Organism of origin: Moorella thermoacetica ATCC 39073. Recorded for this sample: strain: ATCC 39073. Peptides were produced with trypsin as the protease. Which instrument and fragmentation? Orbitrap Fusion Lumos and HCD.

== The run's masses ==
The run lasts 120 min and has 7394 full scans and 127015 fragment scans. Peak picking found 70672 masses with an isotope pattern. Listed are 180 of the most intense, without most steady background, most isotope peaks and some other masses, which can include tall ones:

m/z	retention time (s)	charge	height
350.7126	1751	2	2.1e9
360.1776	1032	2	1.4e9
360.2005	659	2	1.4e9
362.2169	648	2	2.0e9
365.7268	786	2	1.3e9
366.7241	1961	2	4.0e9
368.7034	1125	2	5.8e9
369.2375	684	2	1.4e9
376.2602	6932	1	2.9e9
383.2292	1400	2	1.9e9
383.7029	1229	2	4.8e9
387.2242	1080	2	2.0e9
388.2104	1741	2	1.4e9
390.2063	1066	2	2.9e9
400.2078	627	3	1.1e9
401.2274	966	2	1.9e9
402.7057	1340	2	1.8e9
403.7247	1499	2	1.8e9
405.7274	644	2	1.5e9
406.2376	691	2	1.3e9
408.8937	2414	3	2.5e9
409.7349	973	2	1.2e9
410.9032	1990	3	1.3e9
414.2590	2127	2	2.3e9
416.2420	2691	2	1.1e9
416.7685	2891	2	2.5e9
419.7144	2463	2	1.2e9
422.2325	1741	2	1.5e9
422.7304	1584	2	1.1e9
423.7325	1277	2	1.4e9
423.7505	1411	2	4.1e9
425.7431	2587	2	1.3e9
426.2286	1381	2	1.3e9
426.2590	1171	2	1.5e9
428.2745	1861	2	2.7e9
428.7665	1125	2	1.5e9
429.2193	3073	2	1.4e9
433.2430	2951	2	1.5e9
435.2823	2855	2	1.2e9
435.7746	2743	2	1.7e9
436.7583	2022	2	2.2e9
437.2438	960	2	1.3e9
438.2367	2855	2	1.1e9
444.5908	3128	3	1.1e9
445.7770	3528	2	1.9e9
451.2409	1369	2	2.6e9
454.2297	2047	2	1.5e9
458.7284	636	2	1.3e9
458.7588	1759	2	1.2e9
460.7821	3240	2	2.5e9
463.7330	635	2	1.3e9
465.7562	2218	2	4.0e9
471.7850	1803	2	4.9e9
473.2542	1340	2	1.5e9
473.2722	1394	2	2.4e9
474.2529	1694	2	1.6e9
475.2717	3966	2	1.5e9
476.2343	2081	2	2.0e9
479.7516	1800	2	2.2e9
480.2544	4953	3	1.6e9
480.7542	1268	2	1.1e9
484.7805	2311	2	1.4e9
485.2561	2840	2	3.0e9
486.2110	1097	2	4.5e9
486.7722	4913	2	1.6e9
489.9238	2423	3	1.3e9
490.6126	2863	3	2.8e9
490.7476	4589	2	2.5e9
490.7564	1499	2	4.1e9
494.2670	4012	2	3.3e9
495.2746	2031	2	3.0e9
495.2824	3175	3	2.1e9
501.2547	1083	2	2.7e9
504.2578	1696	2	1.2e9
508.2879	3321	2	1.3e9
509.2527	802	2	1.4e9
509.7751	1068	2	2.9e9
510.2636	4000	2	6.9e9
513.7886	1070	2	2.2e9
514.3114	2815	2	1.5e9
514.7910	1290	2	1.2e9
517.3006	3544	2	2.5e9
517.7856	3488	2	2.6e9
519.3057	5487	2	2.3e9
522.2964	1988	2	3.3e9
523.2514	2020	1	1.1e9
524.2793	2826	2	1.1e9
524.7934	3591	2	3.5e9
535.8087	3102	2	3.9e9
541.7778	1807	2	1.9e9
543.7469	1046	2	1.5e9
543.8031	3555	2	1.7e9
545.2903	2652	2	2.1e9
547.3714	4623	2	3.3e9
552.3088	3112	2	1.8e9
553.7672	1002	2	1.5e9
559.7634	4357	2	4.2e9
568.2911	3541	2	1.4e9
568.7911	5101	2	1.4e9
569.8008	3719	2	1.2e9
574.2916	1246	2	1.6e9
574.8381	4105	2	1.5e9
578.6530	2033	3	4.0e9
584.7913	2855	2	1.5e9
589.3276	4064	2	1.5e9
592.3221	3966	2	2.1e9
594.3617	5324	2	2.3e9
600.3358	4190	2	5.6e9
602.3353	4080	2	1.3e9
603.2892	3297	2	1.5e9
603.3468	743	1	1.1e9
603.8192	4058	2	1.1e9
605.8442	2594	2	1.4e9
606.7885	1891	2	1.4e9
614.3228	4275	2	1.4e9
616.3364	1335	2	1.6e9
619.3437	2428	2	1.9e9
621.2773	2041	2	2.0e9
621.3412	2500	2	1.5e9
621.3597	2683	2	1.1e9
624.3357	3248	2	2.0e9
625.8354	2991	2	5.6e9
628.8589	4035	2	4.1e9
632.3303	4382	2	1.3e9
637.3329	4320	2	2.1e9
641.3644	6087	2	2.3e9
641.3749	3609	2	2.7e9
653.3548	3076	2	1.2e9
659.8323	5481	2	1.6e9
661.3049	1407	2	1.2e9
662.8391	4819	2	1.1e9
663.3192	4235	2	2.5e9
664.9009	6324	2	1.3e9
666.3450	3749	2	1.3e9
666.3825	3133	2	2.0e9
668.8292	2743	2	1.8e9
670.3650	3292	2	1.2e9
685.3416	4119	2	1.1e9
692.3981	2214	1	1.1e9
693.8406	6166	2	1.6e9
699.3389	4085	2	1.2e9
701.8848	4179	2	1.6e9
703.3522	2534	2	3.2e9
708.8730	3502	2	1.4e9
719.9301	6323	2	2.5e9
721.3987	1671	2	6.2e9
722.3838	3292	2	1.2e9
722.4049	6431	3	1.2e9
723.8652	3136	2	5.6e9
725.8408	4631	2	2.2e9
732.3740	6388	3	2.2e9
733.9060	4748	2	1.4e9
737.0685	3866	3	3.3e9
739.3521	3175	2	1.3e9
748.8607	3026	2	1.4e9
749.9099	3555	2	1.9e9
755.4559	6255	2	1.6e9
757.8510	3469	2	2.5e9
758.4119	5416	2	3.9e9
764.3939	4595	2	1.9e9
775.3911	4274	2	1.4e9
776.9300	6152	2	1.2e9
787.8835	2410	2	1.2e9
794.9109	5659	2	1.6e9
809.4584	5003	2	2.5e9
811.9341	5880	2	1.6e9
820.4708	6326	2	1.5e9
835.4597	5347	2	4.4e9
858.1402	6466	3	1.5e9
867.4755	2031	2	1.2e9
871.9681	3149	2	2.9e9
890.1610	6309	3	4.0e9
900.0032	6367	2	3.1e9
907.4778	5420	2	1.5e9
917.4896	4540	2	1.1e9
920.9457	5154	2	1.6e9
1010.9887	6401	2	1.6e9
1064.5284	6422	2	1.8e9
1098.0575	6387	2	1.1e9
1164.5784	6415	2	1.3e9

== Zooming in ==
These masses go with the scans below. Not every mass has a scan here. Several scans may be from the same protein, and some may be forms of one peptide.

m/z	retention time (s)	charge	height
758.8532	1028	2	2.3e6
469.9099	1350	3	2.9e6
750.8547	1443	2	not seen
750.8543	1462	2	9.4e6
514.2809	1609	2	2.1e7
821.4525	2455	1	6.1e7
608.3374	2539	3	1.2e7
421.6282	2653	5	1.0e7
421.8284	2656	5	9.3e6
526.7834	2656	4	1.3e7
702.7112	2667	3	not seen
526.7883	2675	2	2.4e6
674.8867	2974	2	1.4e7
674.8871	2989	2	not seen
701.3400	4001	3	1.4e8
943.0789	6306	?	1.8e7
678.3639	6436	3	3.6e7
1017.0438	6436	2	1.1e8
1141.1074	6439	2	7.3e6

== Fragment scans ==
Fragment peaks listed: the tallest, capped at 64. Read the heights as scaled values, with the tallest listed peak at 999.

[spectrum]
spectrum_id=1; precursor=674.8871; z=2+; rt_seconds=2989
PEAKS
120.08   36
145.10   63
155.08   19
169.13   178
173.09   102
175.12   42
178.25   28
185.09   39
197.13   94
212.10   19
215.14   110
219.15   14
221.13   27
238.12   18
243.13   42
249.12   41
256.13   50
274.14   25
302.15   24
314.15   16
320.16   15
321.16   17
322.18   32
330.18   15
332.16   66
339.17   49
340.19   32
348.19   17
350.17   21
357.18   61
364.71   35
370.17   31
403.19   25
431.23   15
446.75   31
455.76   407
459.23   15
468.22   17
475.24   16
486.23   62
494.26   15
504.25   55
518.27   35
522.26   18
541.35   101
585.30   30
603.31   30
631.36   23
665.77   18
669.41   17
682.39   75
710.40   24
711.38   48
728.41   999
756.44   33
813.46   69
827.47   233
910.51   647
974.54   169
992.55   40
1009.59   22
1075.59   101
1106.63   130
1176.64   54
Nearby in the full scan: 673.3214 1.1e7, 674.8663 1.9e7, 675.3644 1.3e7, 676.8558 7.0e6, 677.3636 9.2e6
Possible identities:
* EIPVPGSQPGIVR	highly likely
What each peak is:
y9 910.51
y9²⁺ 455.76
y11 1106.63
a2 215.14
y5 541.35
b11 1075.59
y8 813.46
y1 175.12
b2 243.13
y10-NH3 992.55
y7 756.44
b3 340.19
b3-H2O 322.18
y9-H2O²⁺ 446.75
PGSQ internal 370.17
y10 1009.59
y6 669.41
Apparently also in the isolation window: TATTFVPLGNATR (2+, m/z 674.86): b2 173.09, b3 274.14, y5 518.27, b5 522.26, y6 631.36, y7 728.41, y8 827.47, y9 974.54, y11 1176.64

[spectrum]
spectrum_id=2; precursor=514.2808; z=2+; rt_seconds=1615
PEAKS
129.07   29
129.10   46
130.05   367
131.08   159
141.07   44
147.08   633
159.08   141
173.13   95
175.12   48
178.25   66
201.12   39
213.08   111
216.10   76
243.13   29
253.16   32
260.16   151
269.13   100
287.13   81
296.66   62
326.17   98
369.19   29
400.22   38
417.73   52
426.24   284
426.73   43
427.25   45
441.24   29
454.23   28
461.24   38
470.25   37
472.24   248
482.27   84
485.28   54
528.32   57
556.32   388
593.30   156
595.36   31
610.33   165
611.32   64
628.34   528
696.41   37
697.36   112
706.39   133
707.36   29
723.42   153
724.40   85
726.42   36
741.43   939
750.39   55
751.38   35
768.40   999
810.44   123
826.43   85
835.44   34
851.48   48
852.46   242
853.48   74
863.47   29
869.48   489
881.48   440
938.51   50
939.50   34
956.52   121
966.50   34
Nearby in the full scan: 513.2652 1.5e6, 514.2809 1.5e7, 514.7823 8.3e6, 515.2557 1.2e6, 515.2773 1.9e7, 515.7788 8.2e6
Possible identities:
* ASQLRPDLQ	almost certain
What each peak is:
b7 768.40
y6 741.43
y1 147.08
y5 628.34
y7 869.48
b8 881.48
b5 556.32
y1-NH3 130.05
y7-H2O²⁺ 426.24
y4 472.24
y7-NH3 852.46
y5-H2O 610.33
a2 131.08
y6-H2O 723.42
y2 260.16
b2 159.08
y8 956.52
PD internal 213.08
b3-H2O 269.13
PDL internal 326.17
y6-NH3 724.40
LRPD internal 482.27
b3 287.13
SQ internal 216.10
y5-NH3 611.32
a5 528.32
b7-H2O 750.39
SQLR internal 485.28
y8-H2O 938.51
y7-H2O 851.48
b2-H2O 141.07
y7-NH3²⁺ 426.73
b4 400.22
y8-NH3²⁺ 470.25
b7-NH3 751.38
y1-H2O 129.07
RPD internal 369.19
y2-NH3 243.13
b8-H2O 863.47
b8²⁺ 441.24
y4-H2O 454.23

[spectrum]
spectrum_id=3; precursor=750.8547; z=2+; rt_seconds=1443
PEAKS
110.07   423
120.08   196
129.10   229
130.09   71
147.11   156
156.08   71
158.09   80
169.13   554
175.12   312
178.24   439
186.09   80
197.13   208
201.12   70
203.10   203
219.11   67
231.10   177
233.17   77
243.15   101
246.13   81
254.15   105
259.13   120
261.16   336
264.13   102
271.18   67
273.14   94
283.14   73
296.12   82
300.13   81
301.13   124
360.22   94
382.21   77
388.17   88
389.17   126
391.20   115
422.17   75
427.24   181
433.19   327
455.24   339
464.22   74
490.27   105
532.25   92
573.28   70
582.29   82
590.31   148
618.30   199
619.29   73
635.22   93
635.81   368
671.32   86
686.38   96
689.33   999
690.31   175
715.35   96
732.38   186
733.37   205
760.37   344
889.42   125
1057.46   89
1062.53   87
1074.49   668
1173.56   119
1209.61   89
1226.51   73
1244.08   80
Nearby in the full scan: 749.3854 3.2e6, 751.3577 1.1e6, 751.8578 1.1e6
Possible identities:
* TEPVGQEAPGAGMEK	almost certain
What each peak is:
y7 689.33
y11 1074.49
y13²⁺ 635.81
y8 760.37
y1-H2O 129.10
a2 203.10
b2 231.10
y1 147.11
y9 889.42
y2-NH3 259.13
y12 1173.56
y11-NH3 1057.46
y7-H2O 671.32
PVGQEA internal 582.29
GAG internal 186.09
PVGQ internal 382.21
y4 464.22
y1-NH3 130.09

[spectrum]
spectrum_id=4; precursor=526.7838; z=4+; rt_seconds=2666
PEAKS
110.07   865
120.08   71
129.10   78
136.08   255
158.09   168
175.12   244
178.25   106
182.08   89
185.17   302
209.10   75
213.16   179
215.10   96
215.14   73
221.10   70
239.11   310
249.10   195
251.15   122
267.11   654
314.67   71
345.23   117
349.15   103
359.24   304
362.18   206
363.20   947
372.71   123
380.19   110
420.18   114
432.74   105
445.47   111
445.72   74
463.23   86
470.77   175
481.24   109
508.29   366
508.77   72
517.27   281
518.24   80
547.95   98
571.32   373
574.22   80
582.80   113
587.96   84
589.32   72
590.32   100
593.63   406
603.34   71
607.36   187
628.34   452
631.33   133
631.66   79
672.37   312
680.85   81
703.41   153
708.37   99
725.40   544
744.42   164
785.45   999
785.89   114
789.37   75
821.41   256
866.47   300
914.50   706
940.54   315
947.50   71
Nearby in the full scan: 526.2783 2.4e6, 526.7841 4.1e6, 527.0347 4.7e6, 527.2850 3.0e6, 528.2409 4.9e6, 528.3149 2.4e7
Possible identities:
* VLIHAYSDHQPVHVYLGR	almost certain
What each peak is:
H immonium 110.07
y15³⁺ 593.63
y4 508.29
y8 940.54
a2 185.17
y14²⁺ 821.41
Y immonium 136.08
y1 175.12
y5 607.36
b2 213.16
y8²⁺ 470.77
y1-NH3 158.09
y6 744.42
y6²⁺ 372.71
y3 345.23
y13²⁺ 785.89
b10²⁺ 582.80
y15⁴⁺ 445.47
y5-NH3 590.32
y14³⁺ 547.95
b12²⁺ 680.85
y15⁴⁺ M+1 445.72
y10²⁺ 603.34

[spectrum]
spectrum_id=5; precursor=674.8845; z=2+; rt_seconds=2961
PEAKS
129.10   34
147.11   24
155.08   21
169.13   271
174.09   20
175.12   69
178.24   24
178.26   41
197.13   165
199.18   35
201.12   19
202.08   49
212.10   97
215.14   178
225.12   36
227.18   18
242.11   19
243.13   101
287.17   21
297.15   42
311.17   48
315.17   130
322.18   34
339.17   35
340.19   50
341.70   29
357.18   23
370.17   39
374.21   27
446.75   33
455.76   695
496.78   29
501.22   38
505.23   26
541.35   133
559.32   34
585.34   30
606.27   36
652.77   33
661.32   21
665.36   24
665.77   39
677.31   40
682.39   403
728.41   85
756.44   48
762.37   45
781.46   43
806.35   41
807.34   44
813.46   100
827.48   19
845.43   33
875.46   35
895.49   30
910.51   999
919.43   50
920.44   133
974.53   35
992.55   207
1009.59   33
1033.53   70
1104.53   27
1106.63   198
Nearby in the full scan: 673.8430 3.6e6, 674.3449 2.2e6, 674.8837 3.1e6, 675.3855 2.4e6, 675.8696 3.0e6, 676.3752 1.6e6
Same precursor as scan 1 and at about the same time. Recurring here: that scan's y1, y5, y7, y8, y9, y9²⁺, y10 and y11.
Possible identities:
* EIPVPGSQPGIVR	almost certain
What each peak is:
y9 910.51
y9²⁺ 455.76
PV-CO internal 169.13
y10-NH3 992.55
y11 1106.63
a2 215.14
PV internal 197.13
y5 541.35
b2 243.13
y8 813.46
y1 175.12
b3 340.19
y7 756.44
PGSQ internal 370.17
b2-H2O 225.12
b3-H2O 322.18
y10 1009.59
y9-H2O²⁺ 446.75
y10-NH3²⁺ 496.78
PG internal 155.08
PGS internal 242.11
Apparently also in the isolation window: NSLIIEATGDADK (2+, m/z 673.84): y1 147.11, b2 202.08, b3 315.17, y5 505.23, y6 606.27, y7 677.31, y8 806.35, y9 919.43

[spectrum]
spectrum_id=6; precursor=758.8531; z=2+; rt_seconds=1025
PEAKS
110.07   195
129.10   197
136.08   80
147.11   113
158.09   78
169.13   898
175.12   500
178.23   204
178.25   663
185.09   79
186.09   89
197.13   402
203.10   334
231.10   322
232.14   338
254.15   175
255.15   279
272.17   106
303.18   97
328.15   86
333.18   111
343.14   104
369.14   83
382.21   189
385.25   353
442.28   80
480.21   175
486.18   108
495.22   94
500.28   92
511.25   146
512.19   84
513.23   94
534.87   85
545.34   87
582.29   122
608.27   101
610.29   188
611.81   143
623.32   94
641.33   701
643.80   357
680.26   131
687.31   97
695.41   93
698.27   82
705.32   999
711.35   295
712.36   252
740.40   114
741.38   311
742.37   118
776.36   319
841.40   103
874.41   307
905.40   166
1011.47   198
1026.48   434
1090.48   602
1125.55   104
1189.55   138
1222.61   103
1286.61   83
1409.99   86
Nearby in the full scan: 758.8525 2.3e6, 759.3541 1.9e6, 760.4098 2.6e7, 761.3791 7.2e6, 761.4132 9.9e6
Against scan 3, the neutral mass is about 16.00 Da heavier. Recurring here: that scan's b2 and y1. Moved by the same mass: scan 3's y4 to 480.21, y7 to 705.32, y8 to 776.36, y9 to 905.40, y11 to 1090.48.
Possible identities:
* TEPVGQEAPGAGM[Oxidation]EK	almost certain
What each peak is:
y7 705.32
y7-CH4SO 641.33
y11 1090.48
y11-CH4SO 1026.48
y13²⁺ 643.80
a2 203.10
b2 231.10
y8 776.36
y8-CH4SO 712.36
y1-H2O 129.10
PVGQ internal 382.21
y4 480.21
PVG internal 254.15
y9 905.40
PVGQE internal 511.25
y13-CH4SO²⁺ 611.81
y12 1189.55
PVGQEA internal 582.29
y1 147.11
y12-CH4SO 1125.55
y13-CH4SO 1222.61
y6 608.27
y7-H2O 687.31
GAG internal 186.09
b3 328.15
y13 1286.61

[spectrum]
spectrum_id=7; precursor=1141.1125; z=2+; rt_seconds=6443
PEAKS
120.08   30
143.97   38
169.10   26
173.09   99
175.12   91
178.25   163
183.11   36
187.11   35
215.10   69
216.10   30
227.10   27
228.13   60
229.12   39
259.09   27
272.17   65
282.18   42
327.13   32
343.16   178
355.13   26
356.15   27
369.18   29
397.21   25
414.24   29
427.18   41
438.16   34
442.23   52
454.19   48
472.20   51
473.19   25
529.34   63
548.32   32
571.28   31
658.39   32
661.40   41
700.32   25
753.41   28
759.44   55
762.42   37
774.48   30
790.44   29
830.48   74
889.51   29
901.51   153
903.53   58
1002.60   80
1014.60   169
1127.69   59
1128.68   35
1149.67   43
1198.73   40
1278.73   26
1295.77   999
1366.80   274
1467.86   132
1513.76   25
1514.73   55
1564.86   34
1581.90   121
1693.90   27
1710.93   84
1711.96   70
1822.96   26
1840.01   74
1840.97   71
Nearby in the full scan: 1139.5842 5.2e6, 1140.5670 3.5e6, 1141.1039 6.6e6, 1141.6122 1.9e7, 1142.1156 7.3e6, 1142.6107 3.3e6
Possible identities:
* GAVDVEENTAPAIIAATEQLLR	highly likely
What each peak is:
y12 1295.77
y13 1366.80
b4 343.16
y9 1014.60
y8 901.51
y14 1467.86
y15 1581.90
TA internal 173.09
y1 175.12
y16 1710.93
y17 1840.01
y7 830.48
VD internal 215.10
y4 529.34
b3 228.13
y10 1127.69
y6 759.44
b5 442.23
PAI internal 282.18
y11 1198.73
VE internal 229.12
VD-CO internal 187.11
y15-NH3 1564.86
y5 658.39
b6 571.28
NT internal 216.10
a5 414.24
EE internal 259.09
y16-NH3 1693.90
AP internal 169.10
y12-NH3 1278.73
y17-NH3 1822.96
b7 700.32

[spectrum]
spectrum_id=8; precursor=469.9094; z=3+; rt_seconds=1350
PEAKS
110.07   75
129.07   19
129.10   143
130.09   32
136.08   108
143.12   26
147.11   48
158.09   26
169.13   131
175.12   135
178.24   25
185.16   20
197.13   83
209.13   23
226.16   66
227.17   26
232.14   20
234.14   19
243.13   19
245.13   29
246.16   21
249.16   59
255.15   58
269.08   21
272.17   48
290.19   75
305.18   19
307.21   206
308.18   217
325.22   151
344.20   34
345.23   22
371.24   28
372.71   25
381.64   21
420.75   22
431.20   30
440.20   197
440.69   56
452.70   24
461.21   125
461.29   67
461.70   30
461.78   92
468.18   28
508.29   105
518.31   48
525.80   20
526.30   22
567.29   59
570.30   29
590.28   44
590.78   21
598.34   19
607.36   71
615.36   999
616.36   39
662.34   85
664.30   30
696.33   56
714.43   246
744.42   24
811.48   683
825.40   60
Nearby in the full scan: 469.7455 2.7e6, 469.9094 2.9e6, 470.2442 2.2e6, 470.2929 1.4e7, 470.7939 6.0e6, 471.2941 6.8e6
Compared with scan 4, this peptide measures about 696.40 Da lighter. The peaks in common include that scan's y1, y3, y4, y5, y6 and y6²⁺.
Possible identities:
* SDHQPVHVYLGR	highly likely
What each peak is:
y1 175.12
Y immonium 136.08
y4 508.29
H immonium 110.07
y5 607.36
b6 664.30
b4 468.18
y1-NH3 158.09
y6²⁺ 372.71
y6 744.42
y9-NH3²⁺ 526.30
y3 345.23
y2 232.14

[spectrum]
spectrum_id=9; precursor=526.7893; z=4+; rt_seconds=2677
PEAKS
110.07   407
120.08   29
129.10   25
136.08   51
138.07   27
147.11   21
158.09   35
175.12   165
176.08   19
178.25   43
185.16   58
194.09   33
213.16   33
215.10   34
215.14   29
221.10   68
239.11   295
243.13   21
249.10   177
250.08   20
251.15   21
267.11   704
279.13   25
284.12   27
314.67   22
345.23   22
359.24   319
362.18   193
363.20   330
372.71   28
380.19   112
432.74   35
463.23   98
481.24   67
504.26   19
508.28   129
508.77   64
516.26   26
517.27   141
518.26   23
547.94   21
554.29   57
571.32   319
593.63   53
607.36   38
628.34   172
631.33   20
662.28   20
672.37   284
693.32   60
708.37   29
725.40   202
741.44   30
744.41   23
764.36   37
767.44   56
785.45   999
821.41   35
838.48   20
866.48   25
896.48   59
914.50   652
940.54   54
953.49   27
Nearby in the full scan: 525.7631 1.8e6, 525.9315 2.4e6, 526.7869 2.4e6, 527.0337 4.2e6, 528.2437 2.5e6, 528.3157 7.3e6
The same precursor as scan 4 and at about the same time. The peaks in common include that scan's y1, y3, y6, y6²⁺, y8, y14²⁺, y14³⁺ and y15³⁺.
Possible identities:
* VLIHAYSDHQPVHVYLGR	highly likely
What each peak is:
H immonium 110.07
y1 175.12
a2 185.16
y8 940.54
y15³⁺ 593.63
Y immonium 136.08
y1-NH3 158.09
y14²⁺ 821.41
b2 213.16
y6²⁺ 372.71
y6 744.41
y3 345.23
y14³⁺ 547.94
b11²⁺ 631.33

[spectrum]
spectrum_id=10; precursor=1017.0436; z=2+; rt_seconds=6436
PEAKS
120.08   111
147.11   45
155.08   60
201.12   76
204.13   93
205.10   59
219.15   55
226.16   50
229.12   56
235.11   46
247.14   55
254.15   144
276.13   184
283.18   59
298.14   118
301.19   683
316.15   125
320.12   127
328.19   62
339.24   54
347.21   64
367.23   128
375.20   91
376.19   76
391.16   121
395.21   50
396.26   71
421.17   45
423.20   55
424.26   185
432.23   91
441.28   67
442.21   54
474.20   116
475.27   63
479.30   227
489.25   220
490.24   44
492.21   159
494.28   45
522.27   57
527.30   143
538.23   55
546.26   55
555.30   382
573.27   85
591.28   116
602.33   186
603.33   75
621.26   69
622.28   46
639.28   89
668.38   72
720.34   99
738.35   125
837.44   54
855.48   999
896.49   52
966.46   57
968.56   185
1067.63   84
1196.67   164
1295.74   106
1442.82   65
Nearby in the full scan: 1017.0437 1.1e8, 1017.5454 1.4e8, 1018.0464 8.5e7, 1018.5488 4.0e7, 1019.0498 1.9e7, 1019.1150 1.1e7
Possible identities:
* VTDFGAFVEVIPGVLGMPGK	almost certain
What each peak is:
y9 855.48
y3 301.19
PGVLGM internal 555.30
y5 489.25
y6 602.33
y10 968.56
PGVLG internal 424.26
FGA internal 276.13
y12 1196.67
PGV internal 254.15
VIPG internal 367.23
DFG internal 320.12
b7 738.35
b3 316.15
DFGA internal 391.16
b3-H2O 298.14
b6 591.28
F immonium 120.08
y13 1295.74
b7-H2O 720.34
y2 204.13
GAFV internal 375.20
y4 432.23
b6-H2O 573.27
y11 1067.63
b2 201.12
FVE internal 376.19
y14 1442.82
VEV internal 328.19
PG internal 155.08
FG internal 205.10
y3-H2O 283.18
b9 966.46
VE internal 229.12
FV internal 247.14
FV-CO internal 219.15
FGAF internal 423.20
TDFG internal 421.17
y1 147.11

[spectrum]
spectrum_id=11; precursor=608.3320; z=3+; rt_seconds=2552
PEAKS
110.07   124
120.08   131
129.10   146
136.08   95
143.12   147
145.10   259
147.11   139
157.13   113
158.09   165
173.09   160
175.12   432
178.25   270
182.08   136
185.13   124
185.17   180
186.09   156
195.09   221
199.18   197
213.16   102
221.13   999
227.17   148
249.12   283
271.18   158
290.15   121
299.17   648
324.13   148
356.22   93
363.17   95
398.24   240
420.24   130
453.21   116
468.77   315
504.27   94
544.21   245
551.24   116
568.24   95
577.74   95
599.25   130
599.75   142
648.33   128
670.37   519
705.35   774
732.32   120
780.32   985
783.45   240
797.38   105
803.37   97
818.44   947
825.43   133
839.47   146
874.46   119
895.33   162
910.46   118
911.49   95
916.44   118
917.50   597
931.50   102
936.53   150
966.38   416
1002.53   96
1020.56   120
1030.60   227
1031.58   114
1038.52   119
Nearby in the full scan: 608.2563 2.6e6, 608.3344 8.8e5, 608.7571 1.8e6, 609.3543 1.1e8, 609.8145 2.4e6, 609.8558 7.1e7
Possible identities: no peptide assigned

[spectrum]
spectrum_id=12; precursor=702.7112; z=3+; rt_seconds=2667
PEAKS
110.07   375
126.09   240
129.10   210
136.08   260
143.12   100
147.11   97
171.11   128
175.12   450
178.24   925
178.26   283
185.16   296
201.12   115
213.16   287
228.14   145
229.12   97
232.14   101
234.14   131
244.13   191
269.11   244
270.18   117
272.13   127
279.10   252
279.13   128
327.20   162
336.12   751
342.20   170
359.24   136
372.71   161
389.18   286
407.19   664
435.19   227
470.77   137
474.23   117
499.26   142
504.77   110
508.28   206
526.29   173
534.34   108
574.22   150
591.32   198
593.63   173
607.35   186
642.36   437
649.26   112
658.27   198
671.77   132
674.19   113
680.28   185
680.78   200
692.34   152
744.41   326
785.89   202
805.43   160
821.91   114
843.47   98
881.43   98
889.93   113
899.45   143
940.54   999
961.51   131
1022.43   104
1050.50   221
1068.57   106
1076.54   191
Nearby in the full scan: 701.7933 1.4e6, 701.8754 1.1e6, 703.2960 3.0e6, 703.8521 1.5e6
Possible identities:
* VLIHAYSDHQPVHVYLGR via the M+2 peak	almost certain
What each peak is:
y8 940.54
y1 175.12
H immonium 110.07
y6 744.41
a2 185.16
b2 213.16
Y immonium 136.08
y4 508.28
y13²⁺ 785.89
y5 607.35
y15³⁺ 593.63
y9-NH3²⁺ 526.29
y6²⁺ 372.71
b8 899.45
VHVY internal 499.26
y8²⁺ 470.77
y15²⁺ 889.93
b5 534.34
y9 1068.57
y2 232.14
y15-NH3²⁺ 881.43
y7 843.47

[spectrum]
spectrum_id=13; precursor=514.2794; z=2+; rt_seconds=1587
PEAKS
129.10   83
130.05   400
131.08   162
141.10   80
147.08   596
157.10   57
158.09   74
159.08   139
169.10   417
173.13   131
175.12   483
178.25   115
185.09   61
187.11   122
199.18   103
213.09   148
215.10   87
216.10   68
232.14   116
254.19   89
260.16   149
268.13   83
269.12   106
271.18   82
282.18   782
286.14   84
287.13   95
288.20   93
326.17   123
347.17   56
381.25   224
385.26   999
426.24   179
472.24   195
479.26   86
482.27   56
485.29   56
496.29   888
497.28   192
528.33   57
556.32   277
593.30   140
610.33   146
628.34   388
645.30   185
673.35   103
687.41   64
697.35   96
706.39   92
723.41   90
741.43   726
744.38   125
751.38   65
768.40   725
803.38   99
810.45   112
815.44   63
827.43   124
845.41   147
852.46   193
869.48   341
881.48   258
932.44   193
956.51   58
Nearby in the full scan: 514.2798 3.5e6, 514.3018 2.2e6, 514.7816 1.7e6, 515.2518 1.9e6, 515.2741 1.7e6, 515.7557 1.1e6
Same precursor as scan 2 and at about the same time. Recurring here: scan 2's b8, y1, y2, y4, y5, y6, y7 and y8.
Possible identities:
* ASQLRPDLQ	almost certain
What each peak is:
y6 741.43
b7 768.40
y1 147.08
y1-NH3 130.05
y5 628.34
y7 869.48
b5 556.32
b8 881.48
y4 472.24
y7-NH3 852.46
y7-H2O²⁺ 426.24
a2 131.08
y2 260.16
PD internal 213.09
y5-H2O 610.33
b2 159.08
PDL internal 326.17
b3-H2O 269.12
b3 287.13
y6-H2O 723.41
SQ internal 216.10
b7-NH3 751.38
PD-CO internal 185.09
y8 956.51
a5 528.33
SQLR internal 485.29

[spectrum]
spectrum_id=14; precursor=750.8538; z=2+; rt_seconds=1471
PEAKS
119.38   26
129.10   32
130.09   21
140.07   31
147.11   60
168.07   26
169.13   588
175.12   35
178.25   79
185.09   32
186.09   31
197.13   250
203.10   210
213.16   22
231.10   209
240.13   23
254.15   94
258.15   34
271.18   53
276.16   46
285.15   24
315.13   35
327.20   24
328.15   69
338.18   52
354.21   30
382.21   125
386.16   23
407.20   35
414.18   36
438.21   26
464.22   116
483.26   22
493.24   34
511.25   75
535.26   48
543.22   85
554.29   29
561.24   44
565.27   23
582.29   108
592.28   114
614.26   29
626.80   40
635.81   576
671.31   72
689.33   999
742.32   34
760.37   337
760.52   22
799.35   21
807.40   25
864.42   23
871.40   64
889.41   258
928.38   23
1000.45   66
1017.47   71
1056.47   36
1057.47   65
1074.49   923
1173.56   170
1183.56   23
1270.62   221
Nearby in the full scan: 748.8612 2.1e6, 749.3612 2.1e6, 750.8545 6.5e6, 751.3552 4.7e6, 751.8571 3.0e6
The same precursor as scan 3 and at about the same time. The peaks in common include scan 3's y1, y4, y7, y8, y9, y11, y12 and y13²⁺.
Possible identities:
* TEPVGQEAPGAGMEK	almost certain
What each peak is:
y7 689.33
y11 1074.49
PV-CO internal 169.13
y13²⁺ 635.81
y8 760.37
y9 889.41
PV internal 197.13
y13 1270.62
a2 203.10
b2 231.10
y12 1173.56
PVGQ internal 382.21
y4 464.22
y6 592.28
PVGQEA internal 582.29
PVG internal 254.15
PGAGME internal 543.22
PVGQE internal 511.25
y7-H2O 671.31
y10 1017.47
b3 328.15
y10-NH3 1000.45
y11-NH3 1057.47
y9-H2O 871.40
y1 147.11
y5 535.26
y2 276.16
y13-H2O²⁺ 626.80
y11-H2O 1056.47
PGAGM internal 414.18
GQE internal 315.13
y3 407.20
y2-H2O 258.15
y1-H2O 129.10
GQ internal 186.09
y1-NH3 130.09

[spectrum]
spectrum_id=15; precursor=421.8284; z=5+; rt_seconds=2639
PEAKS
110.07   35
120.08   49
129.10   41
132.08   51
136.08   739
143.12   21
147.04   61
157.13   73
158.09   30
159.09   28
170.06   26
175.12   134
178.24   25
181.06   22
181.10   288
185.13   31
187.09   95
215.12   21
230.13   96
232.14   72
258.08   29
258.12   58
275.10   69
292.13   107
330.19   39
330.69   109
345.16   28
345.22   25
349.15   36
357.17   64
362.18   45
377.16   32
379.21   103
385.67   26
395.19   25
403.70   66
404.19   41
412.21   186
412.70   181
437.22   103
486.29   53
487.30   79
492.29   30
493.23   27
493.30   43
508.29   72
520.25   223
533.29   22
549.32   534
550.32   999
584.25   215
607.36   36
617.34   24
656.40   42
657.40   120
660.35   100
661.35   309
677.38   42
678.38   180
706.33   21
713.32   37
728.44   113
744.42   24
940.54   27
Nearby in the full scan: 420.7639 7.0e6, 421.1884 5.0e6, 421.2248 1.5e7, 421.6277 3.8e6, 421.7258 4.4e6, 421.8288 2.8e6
Possible identities:
* VLIHAYSDHQPVHVYLGR via the M+1 peak	highly likely
What each peak is:
Y immonium 136.08
y1 175.12
y2 232.14
y4 508.29
y5 607.36
H immonium 110.07
y1-NH3 158.09
y8 940.54
y3 345.22
y6 744.42
y2-NH3 215.12

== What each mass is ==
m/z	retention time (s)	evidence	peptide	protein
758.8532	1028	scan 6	TEPVGQEAPGAGM[Oxidation]EK	chorismate mutase (Q2RIT3)
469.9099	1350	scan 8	SDHQPVHVYLGR	chorismate mutase (Q2RIT3)
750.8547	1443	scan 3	TEPVGQEAPGAGMEK	chorismate mutase (Q2RIT3)
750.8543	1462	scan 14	TEPVGQEAPGAGMEK	chorismate mutase (Q2RIT3)
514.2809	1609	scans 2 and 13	ASQLRPDLQ	chorismate mutase (Q2RIT3)
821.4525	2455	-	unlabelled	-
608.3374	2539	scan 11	unlabelled	-
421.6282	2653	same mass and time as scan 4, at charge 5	VLIHAYSDHQPVHVYLGR	chorismate mutase (Q2RIT3)
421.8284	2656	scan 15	VLIHAYSDHQPVHVYLGR via the M+1 peak	chorismate mutase (Q2RIT3)
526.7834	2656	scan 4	VLIHAYSDHQPVHVYLGR	chorismate mutase (Q2RIT3)
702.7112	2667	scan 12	VLIHAYSDHQPVHVYLGR via the M+2 peak	chorismate mutase (Q2RIT3)
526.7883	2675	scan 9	VLIHAYSDHQPVHVYLGR	chorismate mutase (Q2RIT3)
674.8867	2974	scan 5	EIPVPGSQPGIVR	chorismate mutase (Q2RIT3)
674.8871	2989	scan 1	EIPVPGSQPGIVR	chorismate mutase (Q2RIT3)
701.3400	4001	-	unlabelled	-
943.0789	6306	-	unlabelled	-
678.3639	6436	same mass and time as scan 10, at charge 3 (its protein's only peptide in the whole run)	VTDFGAFVEVIPGVLGMPGK	pnp (rests on one peptide)
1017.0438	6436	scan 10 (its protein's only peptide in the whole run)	VTDFGAFVEVIPGVLGMPGK	pnp (rests on one peptide)
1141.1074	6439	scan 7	GAVDVEENTAPAIIAATEQLLR	chorismate mutase (Q2RIT3)

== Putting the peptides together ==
- Scans 1, 2, 3, 4, 5, 6, 7, 8, 9, 12, 13, 14 and 15: 6 peptides of chorismate mutase (Moth_1343, Q2RIT3). These scans cover residues 2-16, 28-49 and 97-136 of its 136 residues.